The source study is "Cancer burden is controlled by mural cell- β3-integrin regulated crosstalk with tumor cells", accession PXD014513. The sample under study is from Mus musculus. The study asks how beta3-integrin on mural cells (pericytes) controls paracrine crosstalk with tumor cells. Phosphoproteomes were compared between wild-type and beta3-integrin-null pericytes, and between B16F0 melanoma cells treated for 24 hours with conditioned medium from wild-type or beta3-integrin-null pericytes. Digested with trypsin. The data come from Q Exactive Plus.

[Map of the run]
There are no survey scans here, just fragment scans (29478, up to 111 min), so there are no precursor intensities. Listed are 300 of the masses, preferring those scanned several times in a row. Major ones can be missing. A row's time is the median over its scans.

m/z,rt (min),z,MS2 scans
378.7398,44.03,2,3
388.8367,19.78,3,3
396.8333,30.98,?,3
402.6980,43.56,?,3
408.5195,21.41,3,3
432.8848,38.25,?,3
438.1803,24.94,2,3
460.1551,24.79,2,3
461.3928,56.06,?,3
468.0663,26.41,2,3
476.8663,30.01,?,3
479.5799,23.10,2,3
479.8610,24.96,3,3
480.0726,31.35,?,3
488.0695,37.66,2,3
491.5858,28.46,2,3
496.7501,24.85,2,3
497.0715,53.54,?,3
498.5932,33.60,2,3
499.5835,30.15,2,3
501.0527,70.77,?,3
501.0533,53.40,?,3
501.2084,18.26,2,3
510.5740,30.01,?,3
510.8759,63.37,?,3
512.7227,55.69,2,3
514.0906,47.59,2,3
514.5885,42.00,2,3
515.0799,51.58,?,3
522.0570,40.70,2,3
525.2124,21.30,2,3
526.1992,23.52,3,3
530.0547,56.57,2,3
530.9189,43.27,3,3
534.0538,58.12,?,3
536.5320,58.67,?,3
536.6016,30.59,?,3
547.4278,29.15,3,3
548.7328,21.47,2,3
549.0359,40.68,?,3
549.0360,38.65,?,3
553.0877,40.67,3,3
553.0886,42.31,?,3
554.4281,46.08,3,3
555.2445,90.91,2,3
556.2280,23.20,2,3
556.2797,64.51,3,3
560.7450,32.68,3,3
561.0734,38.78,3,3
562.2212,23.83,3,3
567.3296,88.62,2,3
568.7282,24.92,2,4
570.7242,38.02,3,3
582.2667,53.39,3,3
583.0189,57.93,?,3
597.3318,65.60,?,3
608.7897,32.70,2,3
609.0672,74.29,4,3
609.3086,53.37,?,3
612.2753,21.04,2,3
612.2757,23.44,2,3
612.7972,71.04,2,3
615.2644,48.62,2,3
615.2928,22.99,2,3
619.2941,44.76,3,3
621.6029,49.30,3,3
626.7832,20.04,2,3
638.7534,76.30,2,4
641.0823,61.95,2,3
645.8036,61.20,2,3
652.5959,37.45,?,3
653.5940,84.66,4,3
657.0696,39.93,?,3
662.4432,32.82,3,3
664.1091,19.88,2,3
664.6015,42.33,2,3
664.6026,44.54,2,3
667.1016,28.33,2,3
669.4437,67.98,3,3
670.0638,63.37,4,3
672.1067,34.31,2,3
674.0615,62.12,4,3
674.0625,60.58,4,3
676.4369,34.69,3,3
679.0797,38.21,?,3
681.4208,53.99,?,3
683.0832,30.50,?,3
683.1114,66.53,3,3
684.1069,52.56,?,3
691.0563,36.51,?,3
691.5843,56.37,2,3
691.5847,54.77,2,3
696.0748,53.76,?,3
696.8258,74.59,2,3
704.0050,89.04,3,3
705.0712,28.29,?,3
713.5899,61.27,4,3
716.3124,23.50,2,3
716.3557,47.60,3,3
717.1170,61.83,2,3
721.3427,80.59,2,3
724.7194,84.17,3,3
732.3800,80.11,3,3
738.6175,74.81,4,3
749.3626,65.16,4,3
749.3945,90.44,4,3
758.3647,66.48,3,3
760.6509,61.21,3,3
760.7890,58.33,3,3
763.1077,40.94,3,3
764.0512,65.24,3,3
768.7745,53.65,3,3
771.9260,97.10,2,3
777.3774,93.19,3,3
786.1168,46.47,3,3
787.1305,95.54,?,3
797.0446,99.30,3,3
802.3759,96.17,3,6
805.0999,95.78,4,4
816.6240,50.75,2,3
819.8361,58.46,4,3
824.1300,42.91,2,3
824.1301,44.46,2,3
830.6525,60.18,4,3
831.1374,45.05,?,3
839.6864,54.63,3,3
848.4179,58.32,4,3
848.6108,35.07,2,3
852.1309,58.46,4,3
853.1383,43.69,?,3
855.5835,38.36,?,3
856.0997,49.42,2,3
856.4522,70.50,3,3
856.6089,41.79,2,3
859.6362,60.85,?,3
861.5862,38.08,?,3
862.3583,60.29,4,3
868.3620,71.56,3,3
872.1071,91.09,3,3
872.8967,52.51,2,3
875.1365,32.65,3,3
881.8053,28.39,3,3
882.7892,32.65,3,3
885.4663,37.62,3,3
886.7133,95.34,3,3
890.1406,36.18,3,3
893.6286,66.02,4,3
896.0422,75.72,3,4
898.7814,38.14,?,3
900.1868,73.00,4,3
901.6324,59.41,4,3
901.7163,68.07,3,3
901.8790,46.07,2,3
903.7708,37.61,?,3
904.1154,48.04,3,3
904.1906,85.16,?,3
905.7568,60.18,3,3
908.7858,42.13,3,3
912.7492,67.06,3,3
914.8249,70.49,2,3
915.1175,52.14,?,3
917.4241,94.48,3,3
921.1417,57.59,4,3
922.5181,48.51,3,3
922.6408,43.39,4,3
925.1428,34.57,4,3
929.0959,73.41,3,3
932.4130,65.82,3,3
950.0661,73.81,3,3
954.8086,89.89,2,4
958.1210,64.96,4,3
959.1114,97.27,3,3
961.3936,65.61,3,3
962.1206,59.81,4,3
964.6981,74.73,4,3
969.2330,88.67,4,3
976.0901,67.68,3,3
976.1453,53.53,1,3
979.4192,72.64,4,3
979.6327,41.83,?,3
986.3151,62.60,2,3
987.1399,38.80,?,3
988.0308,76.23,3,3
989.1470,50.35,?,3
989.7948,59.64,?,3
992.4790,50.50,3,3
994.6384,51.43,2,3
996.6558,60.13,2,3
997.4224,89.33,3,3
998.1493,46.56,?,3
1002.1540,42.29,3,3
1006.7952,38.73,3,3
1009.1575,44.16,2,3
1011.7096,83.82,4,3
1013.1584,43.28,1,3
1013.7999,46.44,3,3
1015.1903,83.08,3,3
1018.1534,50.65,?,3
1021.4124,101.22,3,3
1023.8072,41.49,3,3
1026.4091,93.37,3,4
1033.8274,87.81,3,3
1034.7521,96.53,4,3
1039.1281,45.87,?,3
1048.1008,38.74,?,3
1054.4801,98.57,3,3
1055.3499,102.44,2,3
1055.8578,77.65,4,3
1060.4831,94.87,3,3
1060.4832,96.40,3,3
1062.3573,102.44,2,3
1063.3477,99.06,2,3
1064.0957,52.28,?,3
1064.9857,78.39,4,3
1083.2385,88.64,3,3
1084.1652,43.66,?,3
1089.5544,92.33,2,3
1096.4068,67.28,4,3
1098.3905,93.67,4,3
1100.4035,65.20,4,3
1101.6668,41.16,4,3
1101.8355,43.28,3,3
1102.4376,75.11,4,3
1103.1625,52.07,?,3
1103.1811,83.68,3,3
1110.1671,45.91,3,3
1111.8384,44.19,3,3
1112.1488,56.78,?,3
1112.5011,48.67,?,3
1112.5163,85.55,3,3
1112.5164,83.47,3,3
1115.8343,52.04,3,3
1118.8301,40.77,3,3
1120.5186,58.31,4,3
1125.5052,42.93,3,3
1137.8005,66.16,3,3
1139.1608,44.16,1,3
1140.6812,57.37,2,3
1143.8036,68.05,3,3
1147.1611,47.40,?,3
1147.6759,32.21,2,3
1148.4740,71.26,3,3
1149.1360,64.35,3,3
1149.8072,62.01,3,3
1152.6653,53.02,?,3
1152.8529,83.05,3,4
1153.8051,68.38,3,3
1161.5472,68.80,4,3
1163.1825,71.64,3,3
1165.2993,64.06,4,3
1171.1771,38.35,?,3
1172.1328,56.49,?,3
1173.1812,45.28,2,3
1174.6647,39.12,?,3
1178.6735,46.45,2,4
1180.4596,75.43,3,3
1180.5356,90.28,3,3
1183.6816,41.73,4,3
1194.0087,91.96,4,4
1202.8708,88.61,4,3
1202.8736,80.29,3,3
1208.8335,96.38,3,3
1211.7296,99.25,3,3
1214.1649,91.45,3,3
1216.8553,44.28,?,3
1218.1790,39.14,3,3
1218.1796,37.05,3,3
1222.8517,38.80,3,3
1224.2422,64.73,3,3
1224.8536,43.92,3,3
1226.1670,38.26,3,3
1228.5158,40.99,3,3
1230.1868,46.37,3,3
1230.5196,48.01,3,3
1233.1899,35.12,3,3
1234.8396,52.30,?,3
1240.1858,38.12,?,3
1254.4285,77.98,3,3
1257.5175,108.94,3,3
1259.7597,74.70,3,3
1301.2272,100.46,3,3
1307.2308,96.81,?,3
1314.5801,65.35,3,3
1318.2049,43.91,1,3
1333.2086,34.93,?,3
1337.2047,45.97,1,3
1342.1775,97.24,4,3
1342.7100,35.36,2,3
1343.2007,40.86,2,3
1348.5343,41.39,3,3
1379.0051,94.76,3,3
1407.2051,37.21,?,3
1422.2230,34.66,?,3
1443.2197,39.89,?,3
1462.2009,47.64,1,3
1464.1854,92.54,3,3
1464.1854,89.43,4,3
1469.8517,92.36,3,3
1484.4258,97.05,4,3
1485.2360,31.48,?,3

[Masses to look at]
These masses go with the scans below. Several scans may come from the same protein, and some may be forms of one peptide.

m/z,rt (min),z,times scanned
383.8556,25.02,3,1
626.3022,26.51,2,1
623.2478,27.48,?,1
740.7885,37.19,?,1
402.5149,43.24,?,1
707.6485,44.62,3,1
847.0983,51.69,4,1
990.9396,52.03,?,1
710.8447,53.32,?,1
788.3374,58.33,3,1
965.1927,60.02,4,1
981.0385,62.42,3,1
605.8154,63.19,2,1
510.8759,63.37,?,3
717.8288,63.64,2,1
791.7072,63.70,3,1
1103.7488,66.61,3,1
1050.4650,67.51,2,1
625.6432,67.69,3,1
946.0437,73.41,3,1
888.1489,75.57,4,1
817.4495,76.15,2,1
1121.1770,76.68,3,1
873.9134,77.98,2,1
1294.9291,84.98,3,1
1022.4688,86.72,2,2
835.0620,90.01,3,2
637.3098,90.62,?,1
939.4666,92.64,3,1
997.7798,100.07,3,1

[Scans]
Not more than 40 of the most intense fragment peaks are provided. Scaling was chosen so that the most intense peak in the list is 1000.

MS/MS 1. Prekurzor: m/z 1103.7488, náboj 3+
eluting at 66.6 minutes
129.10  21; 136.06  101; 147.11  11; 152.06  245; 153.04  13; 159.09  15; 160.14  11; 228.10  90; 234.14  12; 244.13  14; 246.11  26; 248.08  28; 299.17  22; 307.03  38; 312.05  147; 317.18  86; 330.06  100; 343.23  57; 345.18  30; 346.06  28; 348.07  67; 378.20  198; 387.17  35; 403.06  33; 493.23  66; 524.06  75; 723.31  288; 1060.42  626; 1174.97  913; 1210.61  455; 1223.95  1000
Interpretation: STGVSFWTQDS[Phospho]DENEQERQS[Phospho]DTEDGSSK
Confidence: 25%
Other candidates: STGVS[Phospho]FWTQDSDENEQERQS[Phospho]DTEDGSSK (15%); STGVS[Phospho]FWTQDS[Phospho]DENEQERQSDTEDGSSK (15%); STGVSFWT[Phospho]QDSDENEQERQS[Phospho]DTEDGSSK (10%)
The fragments leave the site open.
Peaks accounted for, taking the likeliest candidate: y1-H2O 129.10 | y1 147.11 | imm(W) 159.09 | b3-H2O 228.10 | y2 234.14 | internal GVS 244.13 | b3 246.11 | a4 317.18 | b4 345.18 | y4 378.20 | y5 493.23 | y7 723.31 | y21-H3PO4^2+ 1223.95

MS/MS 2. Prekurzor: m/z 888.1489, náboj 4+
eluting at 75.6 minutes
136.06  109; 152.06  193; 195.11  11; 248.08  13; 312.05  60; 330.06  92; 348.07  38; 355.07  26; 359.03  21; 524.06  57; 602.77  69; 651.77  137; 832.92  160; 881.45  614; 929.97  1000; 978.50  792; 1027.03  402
Interpretation: AS[Phospho]PGSSSGGDRS[Phospho]PPPPPPPPPSDEALLHC[Carbamidomethyl]VLEGK
Confidence: 25%
Other candidates: ASPGS[Phospho]SSGGDRS[Phospho]PPPPPPPPPSDEALLHC[Carbamidomethyl]VLEGK (5%); ASPGSS[Phospho]SGGDRS[Phospho]PPPPPPPPPSDEALLHC[Carbamidomethyl]VLEGK (5%); AS[Phospho]PGSSS[Phospho]GGDRSPPPPPPPPPSDEALLHC[Carbamidomethyl]VLEGK (5%)
The fragments leave the site open.
Peaks accounted for, taking the likeliest candidate: internal PP 195.11 | b14-H3PO4^2+ 651.77 | y15^2+ 832.92 | y16^2+ 881.45 | y17^2+ 929.97 | y18^2+ 978.50 | y19^2+ 1027.03

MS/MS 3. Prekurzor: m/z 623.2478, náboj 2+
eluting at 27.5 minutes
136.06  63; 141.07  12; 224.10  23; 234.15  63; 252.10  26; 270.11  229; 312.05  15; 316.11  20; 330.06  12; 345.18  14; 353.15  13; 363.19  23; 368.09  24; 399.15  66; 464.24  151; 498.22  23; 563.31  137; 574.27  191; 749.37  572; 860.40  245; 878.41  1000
Interpretation: S[Phospho]AEEGEVTESK
Confidence: 99%
Peaks accounted for: b2-H3PO4 141.07 | y2 234.15 | b3-H3PO4 270.11 | internal EEG 316.11 | y3-H2O 345.18 | y3 363.19 | b3 368.09 | b4-H3PO4 399.15 | y4 464.24 | y5 563.31 | parent-H3PO4^2+ 574.27 | y7 749.37 | y8-H2O 860.40 | y8 878.41

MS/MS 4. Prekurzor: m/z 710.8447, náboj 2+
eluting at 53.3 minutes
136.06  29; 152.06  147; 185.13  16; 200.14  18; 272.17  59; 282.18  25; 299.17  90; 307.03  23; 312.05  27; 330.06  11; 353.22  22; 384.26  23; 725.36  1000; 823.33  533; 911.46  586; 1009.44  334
Interpretation: LANISVPASES[Phospho]PR
Confidence: 75%
Other candidates: LANISVPAS[Phospho]ESPR (15%)
The fragments leave the site open.
Peaks accounted for, taking the likeliest candidate: b2 185.13 | y2 272.17 | b3 299.17 | y7-H3PO4 725.36 | y7 823.33 | y9-H3PO4 911.46 | y9 1009.44

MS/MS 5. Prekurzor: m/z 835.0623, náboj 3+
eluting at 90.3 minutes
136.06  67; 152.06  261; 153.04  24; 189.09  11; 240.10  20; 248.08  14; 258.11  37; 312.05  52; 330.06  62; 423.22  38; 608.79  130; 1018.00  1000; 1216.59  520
Interpretation: TSS[Phospho]LPPLDWPLPTHFGQC[Carbamidomethyl]ELK
Confidence: 50%
Other candidates: TS[Phospho]SLPPLDWPLPTHFGQC[Carbamidomethyl]ELK (5%)
The fragments leave the site open.
Peaks accounted for, taking the likeliest candidate: b2 189.09 | b3-H3PO4 258.11 | internal PPLD 423.22 | y10^2+ 608.79 | y17^2+ 1018.00 | y10 1216.59

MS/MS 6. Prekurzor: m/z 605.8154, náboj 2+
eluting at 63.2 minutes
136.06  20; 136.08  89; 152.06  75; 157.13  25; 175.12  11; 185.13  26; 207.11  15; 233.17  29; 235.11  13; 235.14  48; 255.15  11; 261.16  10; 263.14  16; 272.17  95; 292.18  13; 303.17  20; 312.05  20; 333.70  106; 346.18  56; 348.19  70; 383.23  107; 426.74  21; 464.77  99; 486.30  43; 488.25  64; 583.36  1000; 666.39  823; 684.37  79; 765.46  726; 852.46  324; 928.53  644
Interpretation: LAYVT[Phospho]PTIPR
Confidence: 99%
Peaks accounted for: imm(Y) 136.08 | a2 157.13 | y1 175.12 | b2 185.13 | internal AY-CO 207.11 | internal AY 235.11 | internal YV-CO 235.14 | y2-NH3 255.15 | internal YV 263.14 | y2 272.17 | y5^2+ 292.18 | y6-H3PO4^2+ 333.70 | b3 348.19 | y7-H3PO4^2+ 383.23 | y8-H3PO4^2+ 464.77 | y4 486.30 | y5 583.36 | y6-H3PO4 666.39 | y7-H3PO4 765.46 | y8-H3PO4 928.53

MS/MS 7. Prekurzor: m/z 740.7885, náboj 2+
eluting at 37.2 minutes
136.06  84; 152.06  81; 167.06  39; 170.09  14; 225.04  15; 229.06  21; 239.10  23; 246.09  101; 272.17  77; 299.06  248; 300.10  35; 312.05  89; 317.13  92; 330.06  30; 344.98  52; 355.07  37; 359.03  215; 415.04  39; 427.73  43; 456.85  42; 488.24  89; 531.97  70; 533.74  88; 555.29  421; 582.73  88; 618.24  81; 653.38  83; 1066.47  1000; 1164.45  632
Interpretation: NMAPGAGC[Carbamidomethyl]S[Phospho]PGEPR
Confidence: 90%
Peaks accounted for: b2-NH3 229.06 | b2 246.09 | y2 272.17 | b3-NH3 300.10 | b3 317.13 | y11-H3PO4^2+ 533.74 | y5 555.29 | y11^2+ 582.73 | y12^2+ 618.24 | y11-H3PO4 1066.47 | y11 1164.45

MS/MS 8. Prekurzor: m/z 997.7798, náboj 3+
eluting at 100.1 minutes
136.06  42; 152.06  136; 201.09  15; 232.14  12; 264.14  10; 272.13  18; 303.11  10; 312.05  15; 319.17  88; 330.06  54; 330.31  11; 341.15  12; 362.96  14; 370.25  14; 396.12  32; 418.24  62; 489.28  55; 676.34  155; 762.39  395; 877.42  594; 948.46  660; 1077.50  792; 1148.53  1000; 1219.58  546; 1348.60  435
Interpretation: LDS[Phospho]PPPSPITEASEAAEAAEADSWAVSGR
Confidence: 80%
Other candidates: LDSPPPS[Phospho]PITEASEAAEAAEADSWAVSGR (5%)
The fragments leave the site open.
Peaks accounted for, taking the likeliest candidate: internal EA 201.09 | y2 232.14 | internal EAA 272.13 | y3 319.17 | b3 396.12 | y4 418.24 | y5 489.28 | b7-H3PO4 676.34 | y7 762.39 | y8 877.42 | y9 948.46 | y10 1077.50 | y11 1148.53 | y12 1219.58 | y13 1348.60

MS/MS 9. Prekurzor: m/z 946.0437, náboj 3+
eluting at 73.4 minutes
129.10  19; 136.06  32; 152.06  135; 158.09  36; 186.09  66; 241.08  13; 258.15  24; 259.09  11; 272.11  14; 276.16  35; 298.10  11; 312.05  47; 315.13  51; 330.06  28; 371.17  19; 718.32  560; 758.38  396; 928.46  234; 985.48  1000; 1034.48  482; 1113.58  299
Interpretation: NAEEEDS[Phospho]AS[Phospho]DSELWKGPLPETDEK
Confidence: 30%
Other candidates: NAEEEDSAS[Phospho]DS[Phospho]ELWKGPLPETDEK (30%); NAEEEDS[Phospho]ASDS[Phospho]ELWKGPLPETDEK (30%)
The fragments leave the site open.
Peaks accounted for, taking the likeliest candidate: y1-H2O 129.10 | a2 158.09 | b2 186.09 | internal EE-H2O 241.08 | y2-H2O 258.15 | internal EE 259.09 | y2 276.16 | b3-NH3 298.10 | b3 315.13 | y6 718.32 | y8 928.46 | y9 985.48 | y10 1113.58

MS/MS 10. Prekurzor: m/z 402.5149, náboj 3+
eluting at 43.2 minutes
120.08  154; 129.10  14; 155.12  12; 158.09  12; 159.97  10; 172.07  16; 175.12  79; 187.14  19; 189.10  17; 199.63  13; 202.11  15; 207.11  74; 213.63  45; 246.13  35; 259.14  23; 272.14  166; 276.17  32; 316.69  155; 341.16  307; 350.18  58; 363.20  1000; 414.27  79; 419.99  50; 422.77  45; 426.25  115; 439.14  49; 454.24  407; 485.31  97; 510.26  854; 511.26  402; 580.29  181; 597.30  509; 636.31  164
Interpretation: RDS[Phospho]LGSFSTR
Confidence: 99%
Peaks accounted for: imm(F) 120.08 | y1-NH3 158.09 | y1 175.12 | y2-NH3 259.14 | b2 272.14 | y2 276.17 | b3-H3PO4 341.16 | y3 363.20 | b3 439.14 | b4-H3PO4 454.24 | y4 510.26 | b5-H3PO4 511.26 | y5 597.30 | y6-H2O 636.31

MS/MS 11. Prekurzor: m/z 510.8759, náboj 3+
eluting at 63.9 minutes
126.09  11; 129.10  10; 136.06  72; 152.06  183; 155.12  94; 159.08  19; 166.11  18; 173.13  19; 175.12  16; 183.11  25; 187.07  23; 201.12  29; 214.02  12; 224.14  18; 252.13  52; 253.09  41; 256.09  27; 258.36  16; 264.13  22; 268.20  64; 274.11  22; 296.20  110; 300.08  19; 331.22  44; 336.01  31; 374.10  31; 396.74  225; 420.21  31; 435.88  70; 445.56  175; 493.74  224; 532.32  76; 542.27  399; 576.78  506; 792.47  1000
Interpretation: S[Phospho]LS[Phospho]PPWEQDRR
Confidence: 99%
Peaks accounted for: y2^2+ 166.11 | y1 175.12 | b2-H3PO4 183.11 | a2 253.09 | y2 331.22 | y7^2+ 493.74 | y8^2+ 542.27 | y9-H3PO4^2+ 576.78

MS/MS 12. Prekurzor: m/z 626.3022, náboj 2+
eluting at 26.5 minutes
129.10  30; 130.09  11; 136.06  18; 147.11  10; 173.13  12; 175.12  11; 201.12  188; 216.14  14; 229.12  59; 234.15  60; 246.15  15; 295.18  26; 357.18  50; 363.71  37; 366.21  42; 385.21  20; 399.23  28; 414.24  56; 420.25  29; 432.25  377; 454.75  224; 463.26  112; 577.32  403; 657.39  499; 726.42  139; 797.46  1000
Interpretation: DLQAS[Phospho]PKPTSK
Confidence: 99%
Peaks accounted for: y1-H2O 129.10 | y1-NH3 130.09 | y1 147.11 | a2 201.12 | y2-H2O 216.14 | b2 229.12 | y2 234.15 | b3 357.18 | y7-H3PO4^2+ 363.71 | y8-H3PO4^2+ 399.23 | y4-H2O 414.24 | y4 432.25 | y9-H3PO4^2+ 463.26 | parent-H3PO4^2+ 577.32 | y6 657.39 | y7-H3PO4 726.42 | y8-H3PO4 797.46

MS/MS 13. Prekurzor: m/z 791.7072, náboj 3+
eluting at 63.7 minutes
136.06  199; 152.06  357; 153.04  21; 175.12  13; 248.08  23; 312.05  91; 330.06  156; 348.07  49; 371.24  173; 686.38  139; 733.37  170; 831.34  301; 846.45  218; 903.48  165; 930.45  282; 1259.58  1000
Interpretation: HS[Phospho]LGQEVIGIGGSQDESEVPVR
Confidence: 90%
Peaks accounted for: y1 175.12 | y3 371.24 | y6 686.38 | b7-H3PO4 733.37 | b7 831.34 | b8-H3PO4 846.45 | b9-H3PO4 903.48 | y8 930.45 | y12 1259.58

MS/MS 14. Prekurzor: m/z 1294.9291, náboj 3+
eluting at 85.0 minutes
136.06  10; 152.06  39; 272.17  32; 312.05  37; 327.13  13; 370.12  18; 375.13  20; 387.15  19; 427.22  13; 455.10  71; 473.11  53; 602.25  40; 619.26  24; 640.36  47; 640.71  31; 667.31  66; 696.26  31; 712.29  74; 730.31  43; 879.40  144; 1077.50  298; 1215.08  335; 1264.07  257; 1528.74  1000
Interpretation: QEESQQPLTDLSPAGVTVLGAFGDS[Phospho]PTPTPDHEEPR
Confidence: 50%
Other candidates: QEESQQPLTDLSPAGVTVLGAFGDSPT[Phospho]PTPDHEEPR (30%)
The fragments leave the site open.
Peaks accounted for, taking the likeliest candidate: y2 272.17 | b3-NH3 370.12 | b3 387.15 | internal PLTD 427.22 | b5 602.25 | y5 667.31 | b6-H2O 712.29 | b6 730.31 | y7 879.40 | y9 1077.50 | y24-H3PO4^2+ 1215.08 | y24^2+ 1264.07 | y29^2+ 1528.74

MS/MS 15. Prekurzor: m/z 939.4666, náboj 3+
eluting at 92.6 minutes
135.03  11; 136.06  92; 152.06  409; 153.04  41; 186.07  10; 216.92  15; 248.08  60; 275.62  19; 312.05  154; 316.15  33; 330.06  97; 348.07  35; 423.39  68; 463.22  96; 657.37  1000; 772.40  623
Interpretation: LSDFLITGGGKGSGFS[Phospho]LDVIDGPISQR
Confidence: 30%
Other candidates: LSDFLITGGGKGS[Phospho]GFSLDVIDGPISQR (20%); LSDFLIT[Phospho]GGGKGSGFSLDVIDGPISQR (10%)
The fragments leave the site open.
Peaks accounted for, taking the likeliest candidate: b3 316.15 | b4 463.22 | y6 657.37 | y7 772.40

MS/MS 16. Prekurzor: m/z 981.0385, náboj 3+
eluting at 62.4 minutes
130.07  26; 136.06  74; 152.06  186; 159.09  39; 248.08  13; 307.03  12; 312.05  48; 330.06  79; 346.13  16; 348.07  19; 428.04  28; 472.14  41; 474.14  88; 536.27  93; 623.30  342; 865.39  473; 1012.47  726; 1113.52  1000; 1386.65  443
Interpretation: GNSSDHEGC[Carbamidomethyl]WS[Phospho]EESWTFNQSGTSGSK
Confidence: 20%
Other candidates: GNSS[Phospho]DHEGC[Carbamidomethyl]WSEESWTFNQSGTSGSK (15%); GNS[Phospho]SDHEGC[Carbamidomethyl]WSEESWTFNQSGTSGSK (15%); GNSSDHEGC[Carbamidomethyl]WSEES[Phospho]WTFNQSGTSGSK (5%)
The fragments leave the site open.
Peaks accounted for, taking the likeliest candidate: imm(W) 159.09 | y6 536.27 | y7 623.30 | y9 865.39 | y10 1012.47 | y11 1113.52 | y13 1386.65

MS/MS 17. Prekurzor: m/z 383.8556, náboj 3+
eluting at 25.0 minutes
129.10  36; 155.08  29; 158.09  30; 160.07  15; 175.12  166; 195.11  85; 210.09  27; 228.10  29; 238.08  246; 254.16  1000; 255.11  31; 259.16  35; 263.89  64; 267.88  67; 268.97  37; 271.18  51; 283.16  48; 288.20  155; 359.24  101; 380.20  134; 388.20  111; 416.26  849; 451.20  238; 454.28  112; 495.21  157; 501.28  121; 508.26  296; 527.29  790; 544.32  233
Interpretation: RPS[Phospho]GQQGALR
Confidence: 99%
Peaks accounted for: y1-NH3 158.09 | y1 175.12 | b2 254.16 | y2-NH3 271.18 | y2 288.20 | y3 359.24 | b4-H3PO4 380.20 | y4 416.26 | b5-H3PO4 508.26 | y5-NH3 527.29 | y5 544.32

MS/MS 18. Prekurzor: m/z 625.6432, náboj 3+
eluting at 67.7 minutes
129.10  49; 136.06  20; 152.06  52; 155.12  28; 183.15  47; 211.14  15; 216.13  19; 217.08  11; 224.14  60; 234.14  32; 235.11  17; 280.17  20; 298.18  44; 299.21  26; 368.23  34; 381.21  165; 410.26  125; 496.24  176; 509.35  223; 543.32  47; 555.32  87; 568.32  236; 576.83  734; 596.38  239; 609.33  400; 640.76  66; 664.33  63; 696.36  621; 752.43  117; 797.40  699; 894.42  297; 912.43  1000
Interpretation: KVAPLSS[Phospho]SLDTSLDFSK
Confidence: 55%
Other candidates: KVAPLSSS[Phospho]LDTSLDFSK (40%)
The fragments leave the site open.
Peaks accounted for, taking the likeliest candidate: y1-H2O 129.10 | b2-NH3 211.14 | y2-H2O 216.13 | internal DT 217.08 | y2 234.14 | internal FS 235.11 | internal PLS-H2O 280.17 | internal PLS 298.18 | b3 299.21 | y3 381.21 | y4 496.24 | b5 509.35 | b6 596.38 | y5 609.33 | y6 696.36 | b8-H3PO4 752.43 | y7 797.40 | y8-H2O 894.42 | y8 912.43

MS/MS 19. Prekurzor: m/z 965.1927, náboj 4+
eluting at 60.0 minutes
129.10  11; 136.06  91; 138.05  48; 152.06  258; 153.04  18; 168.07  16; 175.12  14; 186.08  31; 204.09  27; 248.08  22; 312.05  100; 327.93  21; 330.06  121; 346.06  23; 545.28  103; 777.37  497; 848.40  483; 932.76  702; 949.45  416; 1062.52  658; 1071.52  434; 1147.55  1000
Interpretation: unassigned

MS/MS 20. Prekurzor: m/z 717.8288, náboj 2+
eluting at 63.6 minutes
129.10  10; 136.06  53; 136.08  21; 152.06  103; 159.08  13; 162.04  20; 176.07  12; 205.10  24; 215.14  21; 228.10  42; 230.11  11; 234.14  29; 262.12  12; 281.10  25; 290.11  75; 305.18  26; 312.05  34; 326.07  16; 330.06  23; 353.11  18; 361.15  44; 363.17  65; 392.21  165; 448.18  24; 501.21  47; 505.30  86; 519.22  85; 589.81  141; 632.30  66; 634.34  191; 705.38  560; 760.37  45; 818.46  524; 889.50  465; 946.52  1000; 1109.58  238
Interpretation: TGS[Phospho]YGALAEISASK
Confidence: 95%
Peaks accounted for: y1-H2O 129.10 | imm(Y) 136.08 | b2 159.08 | b3-H3PO4 228.10 | y2 234.14 | y3 305.18 | b3 326.07 | y4 392.21 | b5-H3PO4 448.18 | y5 505.30 | b6-H3PO4 519.22 | y12-H3PO4^2+ 589.81 | b7-H3PO4 632.30 | y6 634.34 | y7 705.38 | y8 818.46 | y9 889.50 | y10 946.52 | y11 1109.58

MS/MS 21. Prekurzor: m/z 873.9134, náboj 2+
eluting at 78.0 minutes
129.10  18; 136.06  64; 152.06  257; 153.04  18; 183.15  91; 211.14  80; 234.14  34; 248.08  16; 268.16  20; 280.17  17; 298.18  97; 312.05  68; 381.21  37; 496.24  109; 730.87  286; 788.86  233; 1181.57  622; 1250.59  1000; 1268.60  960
Interpretation: VAPLSSS[Phospho]LDTSLDFSK
Confidence: 40%
Other candidates: VAPLSSSLDTS[Phospho]LDFSK (20%); VAPLSSSLDT[Phospho]SLDFSK (15%); VAPLSS[Phospho]SLDTSLDFSK (15%)
The fragments leave the site open.
Peaks accounted for, taking the likeliest candidate: y1-H2O 129.10 | internal PL-CO 183.15 | internal PL 211.14 | y2 234.14 | b3 268.16 | internal PLS-H2O 280.17 | internal PLS 298.18 | y3 381.21 | y4 496.24 | y14^2+ 788.86 | y11-H3PO4 1181.57 | y12-H3PO4 1268.60

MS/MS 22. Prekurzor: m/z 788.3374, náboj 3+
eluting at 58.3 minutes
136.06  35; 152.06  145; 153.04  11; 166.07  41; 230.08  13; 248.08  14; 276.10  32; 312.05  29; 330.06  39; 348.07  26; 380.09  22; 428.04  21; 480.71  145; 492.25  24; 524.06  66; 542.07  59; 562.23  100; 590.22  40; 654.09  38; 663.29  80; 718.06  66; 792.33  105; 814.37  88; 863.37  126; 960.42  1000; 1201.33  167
Interpretation: DNLGNSNVPDS[Phospho]PIPAEC[Carbamidomethyl]EAAGR
Confidence: 90%
Peaks accounted for: b2 230.08 | internal PDS[Phospho] 380.09 | y9^2+ 480.71 | internal PDS[Phospho]PI 590.22 | y6 663.29 | y7 792.33 | b8 814.37 | y8 863.37 | y9 960.42

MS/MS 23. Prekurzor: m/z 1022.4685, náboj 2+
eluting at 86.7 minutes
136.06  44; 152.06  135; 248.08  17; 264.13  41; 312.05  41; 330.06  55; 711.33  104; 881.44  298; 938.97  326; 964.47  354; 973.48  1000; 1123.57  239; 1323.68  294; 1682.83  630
Interpretation: S[Phospho]PPSGSQSLLEGIMTASSSK
Confidence: 90%
Peaks accounted for: b3-H3PO4 264.13 | y7 711.33 | y9 881.44 | y19^2+ 938.97 | parent-H3PO4^2+ 973.48 | y11 1123.57 | y13 1323.68 | y17 1682.83

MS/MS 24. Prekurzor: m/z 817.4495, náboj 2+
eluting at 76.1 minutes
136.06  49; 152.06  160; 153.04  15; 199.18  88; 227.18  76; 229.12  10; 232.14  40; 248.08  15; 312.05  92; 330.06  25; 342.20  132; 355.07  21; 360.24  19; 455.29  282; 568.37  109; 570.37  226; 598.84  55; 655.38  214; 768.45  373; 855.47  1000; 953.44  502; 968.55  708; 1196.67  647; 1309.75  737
Interpretation: IILDLISES[Phospho]PIKGR
Confidence: 98%
Peaks accounted for: a2 199.18 | b2 227.18 | internal LD 229.12 | y2 232.14 | internal ILD 342.20 | y3 360.24 | b4 455.29 | b5 568.37 | y5 570.37 | y11-H3PO4^2+ 598.84 | y12-H3PO4^2+ 655.38 | y8-H3PO4 855.47 | y8 953.44 | y9-H3PO4 968.55 | y11-H3PO4 1196.67 | y12-H3PO4 1309.75

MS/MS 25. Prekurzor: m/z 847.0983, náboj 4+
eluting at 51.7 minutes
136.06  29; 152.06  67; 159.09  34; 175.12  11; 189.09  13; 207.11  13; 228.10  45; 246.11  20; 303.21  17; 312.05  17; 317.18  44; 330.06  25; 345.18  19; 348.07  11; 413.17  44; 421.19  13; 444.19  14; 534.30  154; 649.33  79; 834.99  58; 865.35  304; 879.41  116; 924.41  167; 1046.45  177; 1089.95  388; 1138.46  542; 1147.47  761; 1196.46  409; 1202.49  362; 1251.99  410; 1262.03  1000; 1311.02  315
Interpretation: STGVSFWTQDSDENEQERQS[Phospho]DTEDGSSKR
Confidence: 85%
Peaks accounted for: imm(W) 159.09 | y1 175.12 | b2 189.09 | b3-H2O 228.10 | b3 246.11 | y2 303.21 | a4 317.18 | b4 345.18 | internal SFW 421.19 | y5 534.30 | y6 649.33 | y8 879.41 | y16-H3PO4^2+ 924.41 | y18-H3PO4^2+ 1046.45 | y19-H3PO4^2+ 1089.95 | b20-H3PO4^2+ 1147.47 | b20^2+ 1196.46 | y21-NH3^2+ 1251.99 | y22-H3PO4^2+ 1262.03 | y22^2+ 1311.02

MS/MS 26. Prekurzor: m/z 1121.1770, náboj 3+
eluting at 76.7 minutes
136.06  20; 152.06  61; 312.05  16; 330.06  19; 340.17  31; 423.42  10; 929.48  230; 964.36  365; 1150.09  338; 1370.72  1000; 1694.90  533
Interpretation: not identified

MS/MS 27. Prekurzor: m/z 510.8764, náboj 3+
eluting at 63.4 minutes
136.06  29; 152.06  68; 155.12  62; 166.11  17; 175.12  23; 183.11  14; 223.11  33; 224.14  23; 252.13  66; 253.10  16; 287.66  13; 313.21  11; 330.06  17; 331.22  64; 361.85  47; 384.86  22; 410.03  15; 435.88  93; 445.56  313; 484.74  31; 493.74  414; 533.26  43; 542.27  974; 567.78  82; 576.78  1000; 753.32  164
Same precursor as scan 11. Shared peaks include scan 11's y1, y2, y2^2+, y7^2+ and y8^2+.
Interpretation: S[Phospho]LS[Phospho]PPWEQDRR
Confidence: 99%
Peaks accounted for: y2^2+ 166.11 | y1 175.12 | b2-H3PO4 183.11 | a2 253.10 | y4^2+ 287.66 | y2-H2O 313.21 | y2 331.22 | y8^3+ 361.85 | y7-H2O^2+ 484.74 | y7^2+ 493.74 | y8-H2O^2+ 533.26 | y8^2+ 542.27 | y9-H3PO4^2+ 576.78 | internal PPWEQD 753.32

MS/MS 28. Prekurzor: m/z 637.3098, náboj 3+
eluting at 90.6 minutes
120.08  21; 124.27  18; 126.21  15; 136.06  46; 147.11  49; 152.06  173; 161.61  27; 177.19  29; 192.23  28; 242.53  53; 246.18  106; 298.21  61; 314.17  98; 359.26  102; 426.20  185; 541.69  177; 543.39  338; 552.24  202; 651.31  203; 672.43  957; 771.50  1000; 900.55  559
Interpretation: GSS[Phospho]QLDVNEEVEALIVK
Confidence: 45%
Other candidates: GS[Phospho]SQLDVNEEVEALIVK (40%)
The fragments leave the site open.
Peaks accounted for, taking the likeliest candidate: y1 147.11 | y2 246.18 | internal EAL 314.17 | y3 359.26 | y5 543.39 | y6 672.43 | y7 771.50 | y8 900.55

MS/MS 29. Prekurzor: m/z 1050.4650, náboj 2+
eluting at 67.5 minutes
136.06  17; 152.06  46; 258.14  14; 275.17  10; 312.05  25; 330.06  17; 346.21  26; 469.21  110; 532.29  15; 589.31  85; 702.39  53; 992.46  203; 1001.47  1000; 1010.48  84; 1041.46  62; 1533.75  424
Interpretation: DRQS[Phospho]PSTC[Carbamidomethyl]SEGLLGWAQK
Confidence: 75%
Other candidates: DRQSPSTC[Carbamidomethyl]S[Phospho]EGLLGWAQK (5%); DRQSPS[Phospho]TC[Carbamidomethyl]SEGLLGWAQK (5%)
The fragments leave the site open.
Peaks accounted for, taking the likeliest candidate: y2-NH3 258.14 | y2 275.17 | y3 346.21 | b4-H3PO4 469.21 | y4 532.29 | y5 589.31 | y6 702.39 | parent-H3PO4^2+ 1001.47 | parent-H2O^2+ 1041.46 | y14 1533.75

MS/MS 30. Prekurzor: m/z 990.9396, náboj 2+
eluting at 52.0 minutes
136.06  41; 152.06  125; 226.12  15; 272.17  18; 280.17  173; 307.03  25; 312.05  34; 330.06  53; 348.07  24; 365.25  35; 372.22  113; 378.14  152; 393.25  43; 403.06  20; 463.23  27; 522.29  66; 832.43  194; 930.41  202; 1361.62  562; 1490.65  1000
Interpretation: S[Phospho]PLIESTANMENNQPQK
Confidence: 90%
Peaks accounted for: internal QP 226.12 | b3-H3PO4 280.17 | y3 372.22 | b3 378.14 | b4-H3PO4 393.25 | b5-H3PO4 522.29 | y12 1361.62 | y13 1490.65

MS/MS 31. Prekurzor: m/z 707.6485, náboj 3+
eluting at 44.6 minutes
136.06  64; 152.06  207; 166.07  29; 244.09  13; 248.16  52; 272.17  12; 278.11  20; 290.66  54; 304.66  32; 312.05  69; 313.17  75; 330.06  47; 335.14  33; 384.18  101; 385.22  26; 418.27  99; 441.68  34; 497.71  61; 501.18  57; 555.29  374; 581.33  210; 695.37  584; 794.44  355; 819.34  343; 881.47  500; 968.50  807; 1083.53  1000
Interpretation: LDRTS[Phospho]PC[Carbamidomethyl]QDSSVNYGITK
Confidence: 85%
Other candidates: LDRT[Phospho]SPC[Carbamidomethyl]QDSSVNYGITK (10%)
The fragments leave the site open.
Peaks accounted for, taking the likeliest candidate: internal QD 244.09 | y2 248.16 | internal NY 278.11 | internal NYG 335.14 | b3 385.22 | y4 418.27 | internal PC[Carbamidomethyl]QD 501.18 | b5-H3PO4 555.29 | y5 581.33 | y6 695.37 | y7 794.44 | y8 881.47 | y9 968.50 | y10 1083.53

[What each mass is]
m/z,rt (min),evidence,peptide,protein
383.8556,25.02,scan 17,RPS[Phospho]GQQGALR,Pianp
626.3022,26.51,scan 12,DLQAS[Phospho]PKPTSK,Sipa1l1
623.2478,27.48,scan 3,S[Phospho]AEEGEVTESK,Tnks1bp1
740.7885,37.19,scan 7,NMAPGAGC[Carbamidomethyl]S[Phospho]PGEPR,Tnks1bp1
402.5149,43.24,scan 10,RDS[Phospho]LGSFSTR,Tnks1bp1
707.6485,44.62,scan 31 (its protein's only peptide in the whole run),LDRTS[Phospho]PC[Carbamidomethyl]QDSSVNYGITK (site uncertain),Alx1 (rests on one peptide)
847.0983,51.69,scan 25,STGVSFWTQDSDENEQERQS[Phospho]DTEDGSSKR,Ppp1r12a
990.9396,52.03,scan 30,S[Phospho]PLIESTANMENNQPQK,Ppp1r12a
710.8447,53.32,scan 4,LANISVPASES[Phospho]PR (site uncertain),Tnks1bp1
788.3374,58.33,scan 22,DNLGNSNVPDS[Phospho]PIPAEC[Carbamidomethyl]EAAGR,Mia2
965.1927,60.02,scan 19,no label,-
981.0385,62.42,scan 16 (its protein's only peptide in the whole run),GNSSDHEGC[Carbamidomethyl]WS[Phospho]EESWTFNQSGTSGSK (only a guess),"Bbx, if the peptide is right (rests on one peptide)"
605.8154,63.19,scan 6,LAYVT[Phospho]PTIPR,Ppp1r12a
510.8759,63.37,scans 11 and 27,S[Phospho]LS[Phospho]PPWEQDRR,Mia2
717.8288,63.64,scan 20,TGS[Phospho]YGALAEISASK,Ppp1r12a
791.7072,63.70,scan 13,HS[Phospho]LGQEVIGIGGSQDESEVPVR,Tnks1bp1
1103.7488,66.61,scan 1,STGVSFWTQDS[Phospho]DENEQERQS[Phospho]DTEDGSSK (only a guess),"Ppp1r12a, if the peptide is right"
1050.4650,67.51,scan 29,DRQS[Phospho]PSTC[Carbamidomethyl]SEGLLGWAQK (site uncertain),Tnks1bp1
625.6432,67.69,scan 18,KVAPLSS[Phospho]SLDTSLDFSK (site uncertain),Uvrag
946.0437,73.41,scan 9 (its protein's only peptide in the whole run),NAEEEDS[Phospho]AS[Phospho]DSELWKGPLPETDEK (site uncertain),Fra10ac1 (rests on one peptide)
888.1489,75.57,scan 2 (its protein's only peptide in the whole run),AS[Phospho]PGSSSGGDRS[Phospho]PPPPPPPPPSDEALLHC[Carbamidomethyl]VLEGK (only a guess),"Lzts2, if the peptide is right (rests on one peptide)"
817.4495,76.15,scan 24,IILDLISES[Phospho]PIKGR,Hnrnpk
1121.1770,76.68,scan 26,no label,-
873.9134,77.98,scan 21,VAPLSSS[Phospho]LDTSLDFSK (site uncertain),Uvrag
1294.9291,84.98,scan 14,QEESQQPLTDLSPAGVTVLGAFGDS[Phospho]PTPTPDHEEPR (uncertain),"Pianp, if the peptide is right"
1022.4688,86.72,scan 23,S[Phospho]PPSGSQSLLEGIMTASSSK,Tnks1bp1
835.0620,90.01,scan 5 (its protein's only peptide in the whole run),TSS[Phospho]LPPLDWPLPTHFGQC[Carbamidomethyl]ELK (uncertain),"Nfatc3, if the peptide is right (rests on one peptide)"
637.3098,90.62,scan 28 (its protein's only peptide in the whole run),GSS[Phospho]QLDVNEEVEALIVK (site uncertain),Abcc1 (rests on one peptide)
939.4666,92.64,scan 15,LSDFLITGGGKGSGFS[Phospho]LDVIDGPISQR (only a guess),"Sipa1l1, if the peptide is right"
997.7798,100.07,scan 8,LDS[Phospho]PPPSPITEASEAAEAAEADSWAVSGR (site uncertain),Tnks1bp1

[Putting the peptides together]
- Scans 3, 4, 7, 8, 10, 13, 23 and 29: 8 peptides of 182 kDa tankyrase-1-binding protein (Tnks1bp1, P58871). These scans cover residues 290-302, 494-522, 710-727, 795-816, 864-873, 1282-1295, 1437-1456 and 1657-1667 of its 1720 residues.
- Scans 6, 20, 25 and 30: 4 peptides of Protein phosphatase 1 regulatory subunit 12A (Ppp1r12a, Q9DBR7). These scans cover residues 299-315, 443-456, 494-503 and 851-879 of its 1029 residues. Scan 1 may belong here too.
- Scans 11, 22 and 27: 2 peptides of Melanoma inhibitory activity protein 2 (Mia2, Q91ZV0). These scans cover residues 1188-1198 and 1261-1282 of its 1396 residues.
- Scans 18 and 21: 2 peptides of UV radiation resistance-associated protein (Uvrag, Q8K245). These scans cover residues 542-558 of its 698 residues.